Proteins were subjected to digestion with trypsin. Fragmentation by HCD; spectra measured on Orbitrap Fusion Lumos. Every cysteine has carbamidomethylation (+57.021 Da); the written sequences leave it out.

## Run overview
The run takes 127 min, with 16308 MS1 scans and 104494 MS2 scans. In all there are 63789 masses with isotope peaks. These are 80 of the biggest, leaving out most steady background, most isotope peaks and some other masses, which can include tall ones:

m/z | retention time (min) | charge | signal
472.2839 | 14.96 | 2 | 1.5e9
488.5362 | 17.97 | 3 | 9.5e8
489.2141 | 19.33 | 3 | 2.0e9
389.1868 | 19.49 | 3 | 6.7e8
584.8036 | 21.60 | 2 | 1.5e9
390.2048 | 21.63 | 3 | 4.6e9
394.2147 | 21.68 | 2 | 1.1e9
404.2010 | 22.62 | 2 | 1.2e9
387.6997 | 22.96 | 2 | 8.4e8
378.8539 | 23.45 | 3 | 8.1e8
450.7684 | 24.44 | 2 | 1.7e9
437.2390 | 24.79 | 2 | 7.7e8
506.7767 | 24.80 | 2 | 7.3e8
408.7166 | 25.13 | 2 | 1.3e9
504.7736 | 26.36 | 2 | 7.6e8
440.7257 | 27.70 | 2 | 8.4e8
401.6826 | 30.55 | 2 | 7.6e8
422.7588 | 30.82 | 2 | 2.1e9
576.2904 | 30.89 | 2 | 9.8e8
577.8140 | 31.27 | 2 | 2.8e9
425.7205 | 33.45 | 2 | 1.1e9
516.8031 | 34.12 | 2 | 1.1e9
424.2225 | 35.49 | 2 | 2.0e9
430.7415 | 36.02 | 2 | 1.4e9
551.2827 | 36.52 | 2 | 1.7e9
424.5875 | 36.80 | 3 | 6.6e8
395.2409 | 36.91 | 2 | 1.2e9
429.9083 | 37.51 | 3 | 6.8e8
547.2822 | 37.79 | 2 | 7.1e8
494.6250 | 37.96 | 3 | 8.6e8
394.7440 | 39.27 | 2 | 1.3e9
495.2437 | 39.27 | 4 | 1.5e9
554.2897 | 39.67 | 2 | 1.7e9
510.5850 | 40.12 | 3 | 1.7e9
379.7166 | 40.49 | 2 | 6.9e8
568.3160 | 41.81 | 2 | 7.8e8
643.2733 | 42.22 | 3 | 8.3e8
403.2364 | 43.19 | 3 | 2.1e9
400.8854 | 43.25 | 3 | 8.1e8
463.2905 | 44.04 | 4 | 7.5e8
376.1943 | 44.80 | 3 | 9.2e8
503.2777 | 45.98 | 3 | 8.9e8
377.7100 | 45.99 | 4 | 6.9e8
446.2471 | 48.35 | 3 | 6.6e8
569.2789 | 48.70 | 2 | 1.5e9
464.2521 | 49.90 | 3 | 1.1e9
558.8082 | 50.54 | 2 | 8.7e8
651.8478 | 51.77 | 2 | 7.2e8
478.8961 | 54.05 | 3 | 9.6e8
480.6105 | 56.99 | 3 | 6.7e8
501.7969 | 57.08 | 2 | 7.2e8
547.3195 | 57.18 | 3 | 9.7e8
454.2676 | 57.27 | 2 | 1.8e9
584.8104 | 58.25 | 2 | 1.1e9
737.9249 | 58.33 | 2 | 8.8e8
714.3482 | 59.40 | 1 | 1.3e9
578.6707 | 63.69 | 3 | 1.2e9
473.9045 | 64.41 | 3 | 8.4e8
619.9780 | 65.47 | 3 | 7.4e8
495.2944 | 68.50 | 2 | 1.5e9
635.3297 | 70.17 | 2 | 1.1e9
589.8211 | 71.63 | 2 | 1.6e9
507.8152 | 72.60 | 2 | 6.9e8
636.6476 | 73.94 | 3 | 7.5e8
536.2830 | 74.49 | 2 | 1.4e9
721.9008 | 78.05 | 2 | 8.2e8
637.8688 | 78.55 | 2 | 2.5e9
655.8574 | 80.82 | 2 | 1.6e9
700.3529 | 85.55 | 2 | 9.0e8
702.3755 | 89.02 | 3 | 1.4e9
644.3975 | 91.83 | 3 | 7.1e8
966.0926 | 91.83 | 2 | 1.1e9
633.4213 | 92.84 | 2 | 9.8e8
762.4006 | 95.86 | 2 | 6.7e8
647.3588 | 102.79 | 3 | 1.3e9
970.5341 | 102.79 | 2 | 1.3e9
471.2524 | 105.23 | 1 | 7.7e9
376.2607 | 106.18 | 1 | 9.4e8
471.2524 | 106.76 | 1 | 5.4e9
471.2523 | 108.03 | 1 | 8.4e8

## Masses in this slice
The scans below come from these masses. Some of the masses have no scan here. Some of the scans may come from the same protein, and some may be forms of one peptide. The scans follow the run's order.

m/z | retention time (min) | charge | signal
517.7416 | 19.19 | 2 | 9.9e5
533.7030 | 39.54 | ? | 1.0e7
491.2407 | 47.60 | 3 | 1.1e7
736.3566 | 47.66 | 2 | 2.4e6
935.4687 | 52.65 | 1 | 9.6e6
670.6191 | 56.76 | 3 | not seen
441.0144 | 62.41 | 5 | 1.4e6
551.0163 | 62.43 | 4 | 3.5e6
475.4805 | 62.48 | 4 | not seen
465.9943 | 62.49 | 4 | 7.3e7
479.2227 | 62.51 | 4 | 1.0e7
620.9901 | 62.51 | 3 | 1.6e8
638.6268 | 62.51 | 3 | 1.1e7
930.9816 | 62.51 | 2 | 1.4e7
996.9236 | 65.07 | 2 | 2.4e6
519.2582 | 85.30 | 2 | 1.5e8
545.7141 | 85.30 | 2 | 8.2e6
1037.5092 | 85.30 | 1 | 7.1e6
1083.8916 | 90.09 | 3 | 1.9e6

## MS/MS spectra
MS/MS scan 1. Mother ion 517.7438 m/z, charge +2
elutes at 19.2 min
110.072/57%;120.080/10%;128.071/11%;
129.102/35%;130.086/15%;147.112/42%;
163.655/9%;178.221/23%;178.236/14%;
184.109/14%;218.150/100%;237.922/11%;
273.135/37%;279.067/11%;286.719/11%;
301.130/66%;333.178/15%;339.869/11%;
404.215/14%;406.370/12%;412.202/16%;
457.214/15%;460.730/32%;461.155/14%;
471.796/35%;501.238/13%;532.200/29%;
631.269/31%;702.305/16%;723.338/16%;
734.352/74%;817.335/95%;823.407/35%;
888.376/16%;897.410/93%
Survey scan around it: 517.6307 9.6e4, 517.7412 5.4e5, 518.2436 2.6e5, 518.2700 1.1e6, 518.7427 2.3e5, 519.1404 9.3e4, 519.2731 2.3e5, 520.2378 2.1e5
Labelled peaks:
110.072 → imm H
129.102 → y1-H2O
130.086 → y1-NH3
147.112 → y1
218.150 → y2
273.135 → a2
301.130 → b2
333.178 → y3
404.215 → y4
461.155 → b3
532.200 → b4
631.269 → b5
702.305 → b6
734.352 → y7
817.335 → b7
888.376 → b8
897.410 → y8
Proposed peptides:
1. HYCAVADAK, confident, 99%

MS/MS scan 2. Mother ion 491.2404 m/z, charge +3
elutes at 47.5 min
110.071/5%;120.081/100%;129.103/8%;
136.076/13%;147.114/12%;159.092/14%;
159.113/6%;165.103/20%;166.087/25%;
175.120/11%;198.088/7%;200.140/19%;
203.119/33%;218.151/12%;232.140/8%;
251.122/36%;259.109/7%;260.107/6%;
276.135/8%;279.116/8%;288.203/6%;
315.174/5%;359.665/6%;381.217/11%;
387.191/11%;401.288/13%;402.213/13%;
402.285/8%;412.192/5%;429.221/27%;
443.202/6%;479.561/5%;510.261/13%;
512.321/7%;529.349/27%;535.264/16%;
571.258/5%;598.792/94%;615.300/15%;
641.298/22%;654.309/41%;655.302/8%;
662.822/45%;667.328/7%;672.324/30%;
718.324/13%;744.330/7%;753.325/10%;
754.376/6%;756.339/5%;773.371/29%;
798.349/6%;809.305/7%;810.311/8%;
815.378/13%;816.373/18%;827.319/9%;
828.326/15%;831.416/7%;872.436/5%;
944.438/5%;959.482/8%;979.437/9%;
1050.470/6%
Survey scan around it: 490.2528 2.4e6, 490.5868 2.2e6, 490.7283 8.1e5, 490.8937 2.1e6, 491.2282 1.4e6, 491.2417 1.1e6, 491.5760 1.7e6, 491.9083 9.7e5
Labelled peaks:
120.081 → imm F
129.103 → y1-H2O
136.076 → imm Y
147.114 → y1
200.140 → y2-H2O
218.151 → y2
259.109 → b2-NH3
276.135 → b2
359.665 → b6^2+
381.217 → y3
443.202 → internal GRND
510.261 → y4
598.792 → y10^2+
641.298 → y5
654.309 → y11-NH3^2+
662.822 → y11^2+
718.324 → b6
754.376 → y6
831.416 → b7
944.438 → b8-H2O
Proposed peptides:
1. FQGRNDLMEYAK, confident, 99%

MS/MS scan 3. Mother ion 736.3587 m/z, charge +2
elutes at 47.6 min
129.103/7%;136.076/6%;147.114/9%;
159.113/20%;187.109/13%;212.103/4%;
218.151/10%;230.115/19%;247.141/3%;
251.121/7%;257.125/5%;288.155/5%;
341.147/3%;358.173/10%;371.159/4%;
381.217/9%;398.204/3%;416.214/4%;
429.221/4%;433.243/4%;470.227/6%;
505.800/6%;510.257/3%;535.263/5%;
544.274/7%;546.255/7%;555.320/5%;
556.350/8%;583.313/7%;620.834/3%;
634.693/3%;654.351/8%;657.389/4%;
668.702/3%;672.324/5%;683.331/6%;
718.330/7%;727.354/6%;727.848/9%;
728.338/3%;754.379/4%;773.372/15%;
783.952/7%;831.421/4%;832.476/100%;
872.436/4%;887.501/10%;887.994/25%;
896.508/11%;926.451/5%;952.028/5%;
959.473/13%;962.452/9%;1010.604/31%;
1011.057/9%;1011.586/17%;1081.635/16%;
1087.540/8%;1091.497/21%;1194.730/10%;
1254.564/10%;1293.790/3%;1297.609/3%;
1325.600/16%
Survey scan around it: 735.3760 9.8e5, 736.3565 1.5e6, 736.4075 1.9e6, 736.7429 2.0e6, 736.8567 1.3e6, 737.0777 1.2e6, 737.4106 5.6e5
The same neutral mass as scan 2, at another charge and at about the same time. Shared peaks include that scan's b6, b7, y1, y2, y3, y4 and y6.
Labelled peaks:
129.103 → y1-H2O
136.076 → imm Y
147.114 → y1
218.151 → y2
381.217 → y3
416.214 → b7^2+
510.257 → y4
546.255 → b9^2+
718.330 → b6
727.354 → parent-H2O^2+
727.848 → parent-NH3^2+
754.379 → y6
831.421 → b7
962.452 → b8
1091.497 → b9
1254.564 → b10
1297.609 → a11
1325.600 → b11
Proposed peptides:
1. FQGRNDLMEYAK, confident, 99%

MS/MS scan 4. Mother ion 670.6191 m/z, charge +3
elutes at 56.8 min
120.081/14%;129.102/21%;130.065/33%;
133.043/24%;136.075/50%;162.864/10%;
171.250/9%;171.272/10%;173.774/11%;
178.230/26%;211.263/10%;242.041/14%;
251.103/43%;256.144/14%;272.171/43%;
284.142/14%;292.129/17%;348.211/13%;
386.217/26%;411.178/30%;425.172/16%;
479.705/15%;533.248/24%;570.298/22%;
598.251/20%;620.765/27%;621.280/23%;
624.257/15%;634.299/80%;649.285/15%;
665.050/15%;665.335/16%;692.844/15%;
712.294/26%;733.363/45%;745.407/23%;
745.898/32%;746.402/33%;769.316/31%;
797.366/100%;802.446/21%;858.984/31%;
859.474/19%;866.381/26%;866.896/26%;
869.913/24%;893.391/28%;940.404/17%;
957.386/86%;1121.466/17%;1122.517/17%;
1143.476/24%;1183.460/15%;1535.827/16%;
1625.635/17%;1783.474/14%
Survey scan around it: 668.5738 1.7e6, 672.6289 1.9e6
Labelled peaks:
133.043 → imm C(cam)
136.075 → imm Y
256.144 → internal PW-CO
272.171 → y2
284.142 → internal PW
386.217 → y3
533.248 → y4
598.251 → b6
620.765 → y9^2+
634.299 → y5
649.285 → y10^2+
712.294 → b7
733.363 → y6-CH4SO
769.316 → b8
797.366 → y6
866.381 → b9
957.386 → y7
1143.476 → y8
Proposed peptides:
1. NPDGDVNGPWCYTM(+15.99)NPR with an M+1 precursor, confident, 99%

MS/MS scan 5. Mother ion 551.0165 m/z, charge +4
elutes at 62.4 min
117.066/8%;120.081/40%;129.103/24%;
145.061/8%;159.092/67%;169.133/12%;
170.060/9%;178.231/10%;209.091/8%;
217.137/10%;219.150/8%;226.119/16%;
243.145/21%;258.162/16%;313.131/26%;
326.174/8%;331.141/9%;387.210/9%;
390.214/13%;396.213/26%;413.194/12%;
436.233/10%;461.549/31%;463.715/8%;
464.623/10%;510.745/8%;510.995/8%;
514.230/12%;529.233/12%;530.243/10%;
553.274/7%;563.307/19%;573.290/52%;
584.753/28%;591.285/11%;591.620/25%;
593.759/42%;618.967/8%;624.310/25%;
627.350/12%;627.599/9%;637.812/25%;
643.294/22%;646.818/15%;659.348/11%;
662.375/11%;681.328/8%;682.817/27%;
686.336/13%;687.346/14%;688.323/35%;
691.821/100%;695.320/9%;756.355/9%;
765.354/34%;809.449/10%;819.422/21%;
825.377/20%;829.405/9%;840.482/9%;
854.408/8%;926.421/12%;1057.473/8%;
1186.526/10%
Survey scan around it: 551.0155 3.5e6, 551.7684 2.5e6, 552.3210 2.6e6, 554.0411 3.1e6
Labelled peaks:
117.066 → a2
120.081 → imm F
145.061 → b2
159.092 → imm W
243.145 → internal NK
313.131 → b3-H2O
326.174 → internal PVE
331.141 → b3
390.214 → internal NKF
413.194 → y6^2+
436.233 → y3
461.549 → y11^3+
463.715 → y7^2+
529.233 → y8^2+
553.274 → y13^3+
573.290 → y4
584.753 → y9-H2O^2+
591.285 → y14^3+
593.759 → y9^2+
624.310 → y15^3+
643.294 → y10^2+
682.817 → y11-H2O^2+
686.336 → y16^3+
688.323 → y5
691.821 → y11^2+
695.320 → internal PVEMTH
756.355 → y12-H2O^2+
765.354 → y12^2+
819.422 → b7
825.377 → y6
829.405 → y13^2+
926.421 → y7
1057.473 → y8
1186.526 → y9
Proposed peptides:
1. GSWVNKFPVEMTHN(+0.98)HNFR, confident, 98%

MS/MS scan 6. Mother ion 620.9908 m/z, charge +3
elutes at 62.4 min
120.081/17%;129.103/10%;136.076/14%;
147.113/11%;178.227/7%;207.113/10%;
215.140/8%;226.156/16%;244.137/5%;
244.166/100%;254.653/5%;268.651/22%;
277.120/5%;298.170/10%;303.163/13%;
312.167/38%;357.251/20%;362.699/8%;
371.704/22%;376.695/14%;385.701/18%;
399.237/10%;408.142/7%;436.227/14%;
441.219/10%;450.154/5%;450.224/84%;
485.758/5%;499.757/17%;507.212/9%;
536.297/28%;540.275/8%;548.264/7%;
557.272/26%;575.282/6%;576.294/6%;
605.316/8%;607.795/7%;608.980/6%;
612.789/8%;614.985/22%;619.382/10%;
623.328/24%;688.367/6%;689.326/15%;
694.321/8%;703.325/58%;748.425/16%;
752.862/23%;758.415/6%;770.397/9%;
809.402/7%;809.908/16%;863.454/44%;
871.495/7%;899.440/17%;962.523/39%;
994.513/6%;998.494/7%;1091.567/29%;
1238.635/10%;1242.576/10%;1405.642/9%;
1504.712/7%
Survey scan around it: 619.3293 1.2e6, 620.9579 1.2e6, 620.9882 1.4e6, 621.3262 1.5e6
Labelled peaks:
120.081 → imm F
129.103 → y1-H2O
136.076 → imm Y
147.113 → y1
226.156 → y2-H2O
244.166 → y2
268.651 → b4^2+
277.120 → internal FE
303.163 → b5-H2O^2+
312.167 → b5^2+
357.251 → y3
376.695 → b6-H2O^2+
385.701 → b6^2+
399.237 → b3
408.142 → internal DEY
441.219 → b7-H2O^2+
450.224 → b7^2+
499.757 → b8^2+
507.212 → internal VDEY
536.297 → b4
548.264 → b9-H2O^2+
557.272 → b9^2+
605.316 → b5-H2O
612.789 → b10-H2O^2+
614.985 → parent-H2O^3+
619.382 → y5
623.328 → b5
694.321 → b11-H2O^2+
703.325 → b11^2+
748.425 → y6
752.862 → b12^2+
770.397 → b6
809.402 → b13^2+
863.454 → y7
899.440 → b7
962.523 → y8
1091.567 → y9
1238.635 → y10
1242.576 → b10
1405.642 → b11
1504.712 → b12
Proposed peptides:
1. RIEHSFEVDEYVLPK, confident, 99%

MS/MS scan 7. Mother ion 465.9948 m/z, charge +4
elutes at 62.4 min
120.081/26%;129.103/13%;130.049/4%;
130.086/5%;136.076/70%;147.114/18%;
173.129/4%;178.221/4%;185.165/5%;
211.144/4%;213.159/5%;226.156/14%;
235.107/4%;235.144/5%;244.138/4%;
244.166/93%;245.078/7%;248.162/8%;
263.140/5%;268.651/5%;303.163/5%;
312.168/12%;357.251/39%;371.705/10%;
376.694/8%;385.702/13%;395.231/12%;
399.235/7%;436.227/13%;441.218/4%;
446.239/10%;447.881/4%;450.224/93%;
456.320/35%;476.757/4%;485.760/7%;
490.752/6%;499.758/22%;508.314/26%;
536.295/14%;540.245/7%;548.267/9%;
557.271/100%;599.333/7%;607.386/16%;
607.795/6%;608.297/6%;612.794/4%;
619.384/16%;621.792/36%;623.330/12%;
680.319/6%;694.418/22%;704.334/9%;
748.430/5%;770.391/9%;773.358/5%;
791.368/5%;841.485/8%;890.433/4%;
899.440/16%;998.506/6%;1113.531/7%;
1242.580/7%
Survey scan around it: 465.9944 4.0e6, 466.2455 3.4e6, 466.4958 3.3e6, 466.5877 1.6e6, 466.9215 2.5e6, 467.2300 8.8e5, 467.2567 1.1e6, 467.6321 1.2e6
The same neutral mass as scan 6, at another charge and at about the same time. Recurring here: that scan's b8^2+, b9^2+, b10, y1, y2, y3, y5 and y6.
Labelled peaks:
120.081 → imm F
129.103 → y1-H2O
130.086 → y1-NH3
136.076 → imm Y
147.114 → y1
185.165 → internal VL-CO
211.144 → internal LP
213.159 → internal VL
226.156 → y2-H2O
235.107 → internal SF
235.144 → internal YV-CO
244.166 → y2
245.078 → internal DE
263.140 → internal YV
268.651 → b4^2+
303.163 → b5-H2O^2+
312.168 → b5^2+
357.251 → y3
376.694 → b6-H2O^2+
385.702 → b6^2+
399.235 → b3
441.218 → b7-H2O^2+
450.224 → b7^2+
456.320 → y4
490.752 → b8-H2O^2+
499.758 → b8^2+
536.295 → b4
548.267 → b9-H2O^2+
557.271 → b9^2+
619.384 → y5
621.792 → b10^2+
623.330 → b5
748.430 → y6
770.391 → b6
899.440 → b7
998.506 → b8
1113.531 → b9
1242.580 → b10
Proposed peptides:
1. RIEHSFEVDEYVLPK, confident, 99%

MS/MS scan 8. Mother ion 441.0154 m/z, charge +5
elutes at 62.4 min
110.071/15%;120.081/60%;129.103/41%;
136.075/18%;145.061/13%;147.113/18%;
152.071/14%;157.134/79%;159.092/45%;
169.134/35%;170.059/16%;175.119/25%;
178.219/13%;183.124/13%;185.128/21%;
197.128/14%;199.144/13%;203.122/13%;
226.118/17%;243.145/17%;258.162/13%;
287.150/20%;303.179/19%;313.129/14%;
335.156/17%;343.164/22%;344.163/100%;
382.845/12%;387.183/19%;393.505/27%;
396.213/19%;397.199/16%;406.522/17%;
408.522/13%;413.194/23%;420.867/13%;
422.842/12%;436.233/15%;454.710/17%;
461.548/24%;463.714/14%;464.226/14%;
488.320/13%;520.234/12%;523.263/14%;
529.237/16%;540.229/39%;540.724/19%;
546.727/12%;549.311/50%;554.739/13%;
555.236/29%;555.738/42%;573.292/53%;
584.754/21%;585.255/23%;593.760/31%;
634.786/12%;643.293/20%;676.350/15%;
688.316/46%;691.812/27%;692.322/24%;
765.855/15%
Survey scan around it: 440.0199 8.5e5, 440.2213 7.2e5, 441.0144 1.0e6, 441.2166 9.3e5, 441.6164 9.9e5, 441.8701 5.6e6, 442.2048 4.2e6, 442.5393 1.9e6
The same neutral mass as scan 5, at another charge and at about the same time. Shared peaks include scan 5's y5, y6^2+, y7^2+, y8^2+, y9^2+, y10^2+, y11^2+ and y11^3+.
Labelled peaks:
110.071 → imm H
120.081 → imm F
145.061 → b2
159.092 → imm W
175.119 → y1
287.150 → y4^2+
313.129 → b3-H2O
413.194 → y6^2+
436.233 → y3
454.710 → y7-H2O^2+
461.548 → y11^3+
463.714 → y7^2+
520.234 → y8-H2O^2+
529.237 → y8^2+
573.292 → y4
584.754 → y9-H2O^2+
585.255 → y9-H2O^2+ 13C
593.760 → y9^2+
634.786 → y10-NH3^2+
643.293 → y10^2+
688.316 → y5
691.812 → y11^2+
Proposed peptides:
1. GSWVNKFPVEMTHN(+0.98)HNFR, confident, 99%

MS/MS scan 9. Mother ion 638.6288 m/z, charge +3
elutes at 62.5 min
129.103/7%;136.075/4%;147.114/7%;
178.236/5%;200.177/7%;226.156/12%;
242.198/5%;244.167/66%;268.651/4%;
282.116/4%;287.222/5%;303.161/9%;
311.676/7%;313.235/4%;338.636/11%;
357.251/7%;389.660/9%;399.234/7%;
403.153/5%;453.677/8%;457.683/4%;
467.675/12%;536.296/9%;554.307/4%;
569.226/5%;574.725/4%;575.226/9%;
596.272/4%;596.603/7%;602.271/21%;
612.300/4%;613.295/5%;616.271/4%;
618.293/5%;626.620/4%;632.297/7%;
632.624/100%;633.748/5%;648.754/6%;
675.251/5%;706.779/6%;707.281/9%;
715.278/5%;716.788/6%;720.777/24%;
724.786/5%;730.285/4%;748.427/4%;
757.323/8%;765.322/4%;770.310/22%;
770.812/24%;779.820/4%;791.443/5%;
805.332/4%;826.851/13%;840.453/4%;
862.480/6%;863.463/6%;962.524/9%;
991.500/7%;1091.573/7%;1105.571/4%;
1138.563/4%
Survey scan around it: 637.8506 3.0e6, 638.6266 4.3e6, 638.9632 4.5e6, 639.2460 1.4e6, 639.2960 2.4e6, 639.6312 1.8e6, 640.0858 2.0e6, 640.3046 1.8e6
Compared with scan 6, the neutral mass is about 52.91 Da heavier. The peaks in common include scan 6's b4, b4^2+, y1, y2, y3, y6, y7 and y8.
Labelled peaks:
129.103 → y1-H2O
136.075 → imm Y
147.114 → y1
226.156 → y2-H2O
242.198 → a2
244.167 → y2
268.651 → b4^2+
303.161 → b5-H2O^2+
357.251 → y3
399.234 → b3
467.675 → b7-H2O^2+
536.296 → b4
574.725 → b9-H2O^2+
632.624 → parent-H2O^3+
720.777 → b11-H2O^2+
748.427 → y6
770.310 → b12-H2O^2+
770.812 → b12-H2O^2+ 13C
826.851 → b13-H2O^2+
863.463 → y7
962.524 → y8
Proposed peptides:
1. RIEHSFEVDEYVLPK + an iron(III) ion in place of three protons (+52.911 Da) (site open), probable, 90%

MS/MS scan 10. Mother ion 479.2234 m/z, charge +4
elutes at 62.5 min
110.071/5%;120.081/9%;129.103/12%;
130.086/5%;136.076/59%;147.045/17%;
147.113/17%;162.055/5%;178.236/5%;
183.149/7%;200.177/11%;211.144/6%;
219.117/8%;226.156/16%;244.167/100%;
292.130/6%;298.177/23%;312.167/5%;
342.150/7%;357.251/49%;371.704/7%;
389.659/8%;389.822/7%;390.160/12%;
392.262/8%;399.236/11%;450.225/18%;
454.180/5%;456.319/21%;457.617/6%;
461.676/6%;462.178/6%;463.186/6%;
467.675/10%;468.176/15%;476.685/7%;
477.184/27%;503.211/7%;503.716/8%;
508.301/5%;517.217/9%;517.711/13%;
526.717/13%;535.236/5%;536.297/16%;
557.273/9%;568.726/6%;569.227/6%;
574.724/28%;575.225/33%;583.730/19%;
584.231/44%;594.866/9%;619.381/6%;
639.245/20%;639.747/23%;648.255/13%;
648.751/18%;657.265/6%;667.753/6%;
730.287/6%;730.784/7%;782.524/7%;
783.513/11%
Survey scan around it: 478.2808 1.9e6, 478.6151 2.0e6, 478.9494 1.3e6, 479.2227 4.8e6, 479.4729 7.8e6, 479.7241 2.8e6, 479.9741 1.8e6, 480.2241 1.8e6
Same neutral mass as scan 9, in a different charge state and at about the same time. A modification may sit on another residue here, which would move the fragments between the two sites. The peaks in common include scan 9's b3, b4, y1, y2 and y3.
Labelled peaks:
110.071 → imm H
120.081 → imm F
129.103 → y1-H2O
130.086 → y1-NH3
136.076 → imm Y
147.113 → y1
183.149 → internal LP-CO
211.144 → internal LP
226.156 → y2-H2O
244.167 → y2
312.167 → b5^2+
357.251 → y3
399.236 → b3
450.225 → b7^2+
456.319 → y4
508.301 → a4
536.297 → b4
574.724 → b9-H2O^2+
575.225 → b9-H2O^2+ 13C
583.730 → b9^2+
619.381 → y5
639.245 → b10-H2O^2+
639.747 → b10-H2O^2+ 13C
648.255 → b10^2+
648.751 → b10^2+ 13C
Proposed peptides:
1. RIEHSFEVDEYVLPK and an iron(III) ion in place of three protons (+52.911 Da), position not fixed by the fragments, probable, 90%

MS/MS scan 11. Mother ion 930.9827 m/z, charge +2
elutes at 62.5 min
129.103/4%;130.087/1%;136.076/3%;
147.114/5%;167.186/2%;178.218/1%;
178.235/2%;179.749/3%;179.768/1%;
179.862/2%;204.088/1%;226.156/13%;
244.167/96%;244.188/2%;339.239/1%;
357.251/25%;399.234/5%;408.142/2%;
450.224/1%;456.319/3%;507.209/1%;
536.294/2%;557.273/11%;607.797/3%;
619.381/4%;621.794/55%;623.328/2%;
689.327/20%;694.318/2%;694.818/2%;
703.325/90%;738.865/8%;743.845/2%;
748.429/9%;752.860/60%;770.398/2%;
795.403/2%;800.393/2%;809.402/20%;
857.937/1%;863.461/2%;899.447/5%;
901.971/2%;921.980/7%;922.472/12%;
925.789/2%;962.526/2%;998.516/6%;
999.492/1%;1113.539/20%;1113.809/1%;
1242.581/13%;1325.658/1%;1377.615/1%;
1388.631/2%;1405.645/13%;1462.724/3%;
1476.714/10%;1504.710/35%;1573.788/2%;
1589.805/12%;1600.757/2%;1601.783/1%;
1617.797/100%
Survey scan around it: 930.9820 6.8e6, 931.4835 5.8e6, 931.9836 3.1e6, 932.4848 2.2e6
The same neutral mass as scan 6, at another charge and at about the same time. Shared peaks include scan 6's b13^2+, y1, y2, y3, y5, y6, y7 and y8.
Labelled peaks:
129.103 → y1-H2O
130.087 → y1-NH3
136.076 → imm Y
147.114 → y1
226.156 → y2-H2O
244.167 → y2
339.239 → y3-H2O
357.251 → y3
399.234 → b3
408.142 → internal DEY
450.224 → b7^2+
456.319 → y4
507.209 → internal VDEY
536.294 → b4
557.273 → b9^2+
619.381 → y5
621.794 → b10^2+
623.328 → b5
694.318 → b11-H2O^2+
694.818 → b11-NH3^2+
703.325 → b11^2+
748.429 → y6
752.860 → b12^2+
770.398 → b6
800.393 → b13-H2O^2+
809.402 → b13^2+
857.937 → b14^2+
863.461 → y7
899.447 → b7
921.980 → parent-H2O^2+
922.472 → parent-NH3^2+
962.526 → y8
998.516 → b8
1113.539 → b9
1242.581 → b10
1325.658 → y11
1388.631 → b11-NH3
1405.645 → b11
1462.724 → y12
1476.714 → a12
1504.710 → b12
1589.805 → a13
1600.757 → b13-NH3
1617.797 → b13
Proposed peptides:
1. RIEHSFEVDEYVLPK, confident, 99%

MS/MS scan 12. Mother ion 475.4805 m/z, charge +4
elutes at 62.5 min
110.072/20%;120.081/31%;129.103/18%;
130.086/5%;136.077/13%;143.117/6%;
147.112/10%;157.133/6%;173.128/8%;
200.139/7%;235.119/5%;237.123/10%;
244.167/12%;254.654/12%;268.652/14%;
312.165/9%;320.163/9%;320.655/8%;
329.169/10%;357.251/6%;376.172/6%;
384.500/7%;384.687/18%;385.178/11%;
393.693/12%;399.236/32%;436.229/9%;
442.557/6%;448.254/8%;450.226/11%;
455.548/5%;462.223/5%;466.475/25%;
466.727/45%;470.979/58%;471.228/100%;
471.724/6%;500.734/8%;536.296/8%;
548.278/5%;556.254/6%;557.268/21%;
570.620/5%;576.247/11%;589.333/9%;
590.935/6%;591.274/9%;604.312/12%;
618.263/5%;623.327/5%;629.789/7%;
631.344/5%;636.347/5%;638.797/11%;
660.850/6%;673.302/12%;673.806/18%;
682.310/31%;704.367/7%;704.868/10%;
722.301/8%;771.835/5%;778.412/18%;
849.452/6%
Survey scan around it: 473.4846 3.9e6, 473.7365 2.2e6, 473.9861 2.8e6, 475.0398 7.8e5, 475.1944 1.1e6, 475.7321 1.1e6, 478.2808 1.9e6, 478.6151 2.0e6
Against scan 11, the neutral mass is about 37.94 Da heavier. Shared peaks include that scan's b3, b4, b5, b7^2+, b9^2+, y1, y2 and y3. Shifted by that mass, divided by the ion's charge: that scan's b11^2+ to 722.301, b12^2+ to 771.835.
Labelled peaks:
110.072 → imm H
120.081 → imm F
129.103 → y1-H2O
130.086 → y1-NH3
136.077 → imm Y
147.112 → y1
244.167 → y2
268.652 → b4^2+
312.165 → b5^2+
357.251 → y3
384.687 → y6-H2O^2+
385.178 → y6-NH3^2+
393.693 → y6^2+
399.236 → b3
450.226 → b7^2+
470.979 → parent-H2O^4+
471.228 → parent-NH3^4+
500.734 → y8^2+
536.296 → b4
556.254 → y9-H2O^2+
557.268 → b9^2+
623.327 → b5
629.789 → y10-H2O^2+
638.797 → y10^2+
673.302 → y11-H2O^2+
673.806 → y11-NH3^2+
682.310 → y11^2+
722.301 → b11^2+
771.835 → b12^2+
Proposed peptides:
1. RIEHSFEVDEYVLPK with a calcium ion in place of two protons (+37.947 Da); the site is not settled, probable, 90%

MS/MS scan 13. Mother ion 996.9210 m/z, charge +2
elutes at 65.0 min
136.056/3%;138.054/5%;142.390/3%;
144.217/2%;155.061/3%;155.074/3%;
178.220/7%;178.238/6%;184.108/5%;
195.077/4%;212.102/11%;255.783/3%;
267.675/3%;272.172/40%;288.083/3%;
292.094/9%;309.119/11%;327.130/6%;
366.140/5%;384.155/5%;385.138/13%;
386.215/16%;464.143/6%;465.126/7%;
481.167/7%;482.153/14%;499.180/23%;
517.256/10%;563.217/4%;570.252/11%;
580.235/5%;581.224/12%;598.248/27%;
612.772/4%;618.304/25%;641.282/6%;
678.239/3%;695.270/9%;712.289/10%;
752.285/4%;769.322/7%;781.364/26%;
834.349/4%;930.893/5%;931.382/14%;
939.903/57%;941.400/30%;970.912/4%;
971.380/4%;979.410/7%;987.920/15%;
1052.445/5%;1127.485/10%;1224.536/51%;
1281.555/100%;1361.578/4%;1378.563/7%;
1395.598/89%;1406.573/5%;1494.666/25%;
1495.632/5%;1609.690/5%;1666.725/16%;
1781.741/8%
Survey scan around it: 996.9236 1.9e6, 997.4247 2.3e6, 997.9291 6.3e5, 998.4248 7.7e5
Labelled peaks:
184.108 → a2
195.077 → b2-NH3
212.102 → b2
272.172 → y2
288.083 → internal DGD
309.119 → b3-H2O
327.130 → b3
366.140 → b4-H2O
384.155 → b4
385.138 → internal PDGD
386.215 → y3
481.167 → b5-H2O
482.153 → b5-NH3
499.180 → b5
517.256 → y4
570.252 → a6
580.235 → b6-H2O
581.224 → b6-NH3
598.248 → b6
612.772 → y9^2+
618.304 → y5
641.282 → y10^2+
695.270 → b7-NH3
712.289 → b7
752.285 → b8-NH3
781.364 → y6
930.893 → y16-H2O^2+
931.382 → y16-NH3^2+
939.903 → y16^2+
941.400 → y7
987.920 → parent-H2O^2+
1052.445 → b10
1127.485 → y8
1224.536 → y9
1281.555 → y10
1378.563 → y11-NH3
1395.598 → y11
1494.666 → y12
1609.690 → y13
1666.725 → y14
1781.741 → y15
Proposed peptides:
1. NPDGDVNGPWCYTMNPR, confident, 99%

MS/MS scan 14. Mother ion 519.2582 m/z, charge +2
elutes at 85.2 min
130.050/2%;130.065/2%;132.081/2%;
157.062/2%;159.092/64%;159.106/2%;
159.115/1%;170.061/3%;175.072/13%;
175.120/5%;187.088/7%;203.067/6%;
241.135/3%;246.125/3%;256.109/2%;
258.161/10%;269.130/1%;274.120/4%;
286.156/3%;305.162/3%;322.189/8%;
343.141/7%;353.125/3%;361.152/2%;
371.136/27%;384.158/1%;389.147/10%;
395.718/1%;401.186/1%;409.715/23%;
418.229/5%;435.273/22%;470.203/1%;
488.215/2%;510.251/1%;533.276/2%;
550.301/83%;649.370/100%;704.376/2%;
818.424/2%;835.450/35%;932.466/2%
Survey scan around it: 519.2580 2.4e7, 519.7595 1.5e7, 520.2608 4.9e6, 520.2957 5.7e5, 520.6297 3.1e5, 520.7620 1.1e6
Labelled peaks:
159.092 → imm W
175.072 → a2
175.120 → y1
203.067 → b2
246.125 → internal SW-CO
256.109 → internal SW-H2O
258.161 → internal WV-CO
274.120 → internal SW
286.156 → internal WV
305.162 → y2-NH3
322.189 → y2
361.152 → a3
371.136 → b3-H2O
389.147 → b3
401.186 → internal WVD
409.715 → y6-NH3^2+
418.229 → y6^2+
435.273 → y3
470.203 → b4-H2O
488.215 → b4
510.251 → parent-H2O^2+
533.276 → y4-NH3
550.301 → y4
649.370 → y5
818.424 → y6-NH3
835.450 → y6
Proposed peptides:
1. DSWVDIFR, confident, 99%

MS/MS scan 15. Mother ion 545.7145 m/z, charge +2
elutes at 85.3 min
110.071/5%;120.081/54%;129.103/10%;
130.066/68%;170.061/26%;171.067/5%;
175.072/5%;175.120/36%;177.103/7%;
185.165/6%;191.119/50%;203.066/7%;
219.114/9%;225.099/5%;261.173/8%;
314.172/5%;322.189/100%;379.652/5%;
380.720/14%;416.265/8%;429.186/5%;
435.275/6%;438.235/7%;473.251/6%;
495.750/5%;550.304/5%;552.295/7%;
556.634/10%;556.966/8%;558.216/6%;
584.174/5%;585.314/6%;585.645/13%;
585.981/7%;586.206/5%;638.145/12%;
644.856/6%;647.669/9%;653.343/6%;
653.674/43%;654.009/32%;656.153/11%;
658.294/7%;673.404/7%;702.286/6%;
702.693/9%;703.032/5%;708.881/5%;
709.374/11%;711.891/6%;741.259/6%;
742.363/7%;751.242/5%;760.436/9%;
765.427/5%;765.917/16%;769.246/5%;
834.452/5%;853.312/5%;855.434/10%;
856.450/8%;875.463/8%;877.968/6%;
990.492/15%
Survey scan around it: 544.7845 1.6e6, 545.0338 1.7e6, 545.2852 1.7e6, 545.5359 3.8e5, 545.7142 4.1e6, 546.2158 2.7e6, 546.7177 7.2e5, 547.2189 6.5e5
Relative to scan 14, this peptide measures about 52.91 Da heavier. The peaks in common include scan 14's b2, y1, y2 and y3. Moved by the same mass: that scan's y5 to 702.286.
Labelled peaks:
120.081 → imm F
175.072 → a2
175.120 → y1
203.066 → b2
322.189 → y2
435.275 → y3
638.145 → b5-H2O
656.153 → b5
702.286 → y5
769.246 → b6
Proposed peptides:
1. DSWVDIFR plus an iron(III) ion in place of three protons (+52.911 Da), site not determined, probable, 90%

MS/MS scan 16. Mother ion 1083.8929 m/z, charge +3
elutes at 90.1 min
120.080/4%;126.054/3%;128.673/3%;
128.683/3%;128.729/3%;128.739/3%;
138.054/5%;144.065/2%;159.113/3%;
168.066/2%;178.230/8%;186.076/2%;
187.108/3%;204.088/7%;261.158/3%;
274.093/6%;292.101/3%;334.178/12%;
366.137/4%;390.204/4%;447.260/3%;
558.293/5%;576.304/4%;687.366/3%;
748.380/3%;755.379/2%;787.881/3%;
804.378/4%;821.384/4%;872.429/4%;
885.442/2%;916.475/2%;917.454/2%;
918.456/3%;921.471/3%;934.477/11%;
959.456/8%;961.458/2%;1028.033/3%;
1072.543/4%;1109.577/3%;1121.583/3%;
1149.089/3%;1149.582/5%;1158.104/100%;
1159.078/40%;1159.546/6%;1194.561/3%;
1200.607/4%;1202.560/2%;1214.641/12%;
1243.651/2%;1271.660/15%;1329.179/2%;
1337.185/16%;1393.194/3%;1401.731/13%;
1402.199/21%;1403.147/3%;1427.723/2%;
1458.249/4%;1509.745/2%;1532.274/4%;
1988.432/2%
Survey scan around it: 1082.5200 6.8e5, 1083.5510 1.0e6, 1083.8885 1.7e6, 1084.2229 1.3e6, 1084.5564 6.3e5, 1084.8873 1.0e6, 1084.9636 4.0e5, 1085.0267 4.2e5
Labelled peaks:
120.080 → imm F
159.113 → a2
187.108 → b2
334.178 → b3
390.204 → internal FLE
447.260 → b4
558.293 → b5-H2O
576.304 → b5
821.384 → b7
872.429 → y7
885.442 → y15^2+
916.475 → b8-H2O
917.454 → b8-NH3
918.456 → b8-NH3 13C
934.477 → b8
959.456 → y8
1028.033 → y18^2+
1072.543 → y9
1109.577 → y19^2+
1149.089 → y20-H2O^2+
1149.582 → y20-NH3^2+
1158.104 → y20^2+
1200.607 → y10
1214.641 → y21^2+
1271.660 → y22^2+
1337.185 → y23^2+
1393.194 → y24-NH3^2+
1427.723 → y12
1458.249 → y25^2+
Proposed peptides:
1. SVFLEMNIPYSVVRGEQVQLSGTVYNYR with an M+1 precursor, confident, 99%

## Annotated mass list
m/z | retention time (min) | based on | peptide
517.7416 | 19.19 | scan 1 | HYCAVADAK
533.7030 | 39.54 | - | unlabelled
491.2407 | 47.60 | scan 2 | FQGRNDLMEYAK
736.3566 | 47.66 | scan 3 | FQGRNDLMEYAK
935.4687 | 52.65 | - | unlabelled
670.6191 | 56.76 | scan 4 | NPDGDVNGPWCYTM(+15.99)NPR with an M+1 precursor
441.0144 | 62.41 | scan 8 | GSWVNKFPVEMTHN(+0.98)HNFR
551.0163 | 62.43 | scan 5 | GSWVNKFPVEMTHN(+0.98)HNFR
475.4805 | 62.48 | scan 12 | RIEHSFEVDEYVLPK and a calcium ion in place of two protons (+37.947 Da), position not fixed by the fragments
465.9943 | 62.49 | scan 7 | RIEHSFEVDEYVLPK
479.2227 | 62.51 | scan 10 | RIEHSFEVDEYVLPK + an iron(III) ion in place of three protons (+52.911 Da) (site open)
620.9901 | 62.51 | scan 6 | RIEHSFEVDEYVLPK
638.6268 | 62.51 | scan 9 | RIEHSFEVDEYVLPK and an iron(III) ion in place of three protons (+52.911 Da), position not fixed by the fragments
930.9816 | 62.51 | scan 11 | RIEHSFEVDEYVLPK
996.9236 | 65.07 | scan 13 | NPDGDVNGPWCYTMNPR
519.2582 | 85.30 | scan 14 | DSWVDIFR
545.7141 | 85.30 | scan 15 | DSWVDIFR + an iron(III) ion in place of three protons (+52.911 Da) (site open)
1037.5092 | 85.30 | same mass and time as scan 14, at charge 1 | DSWVDIFR
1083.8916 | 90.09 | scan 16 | SVFLEMNIPYSVVRGEQVQLSGTVYNYR with an M+1 precursor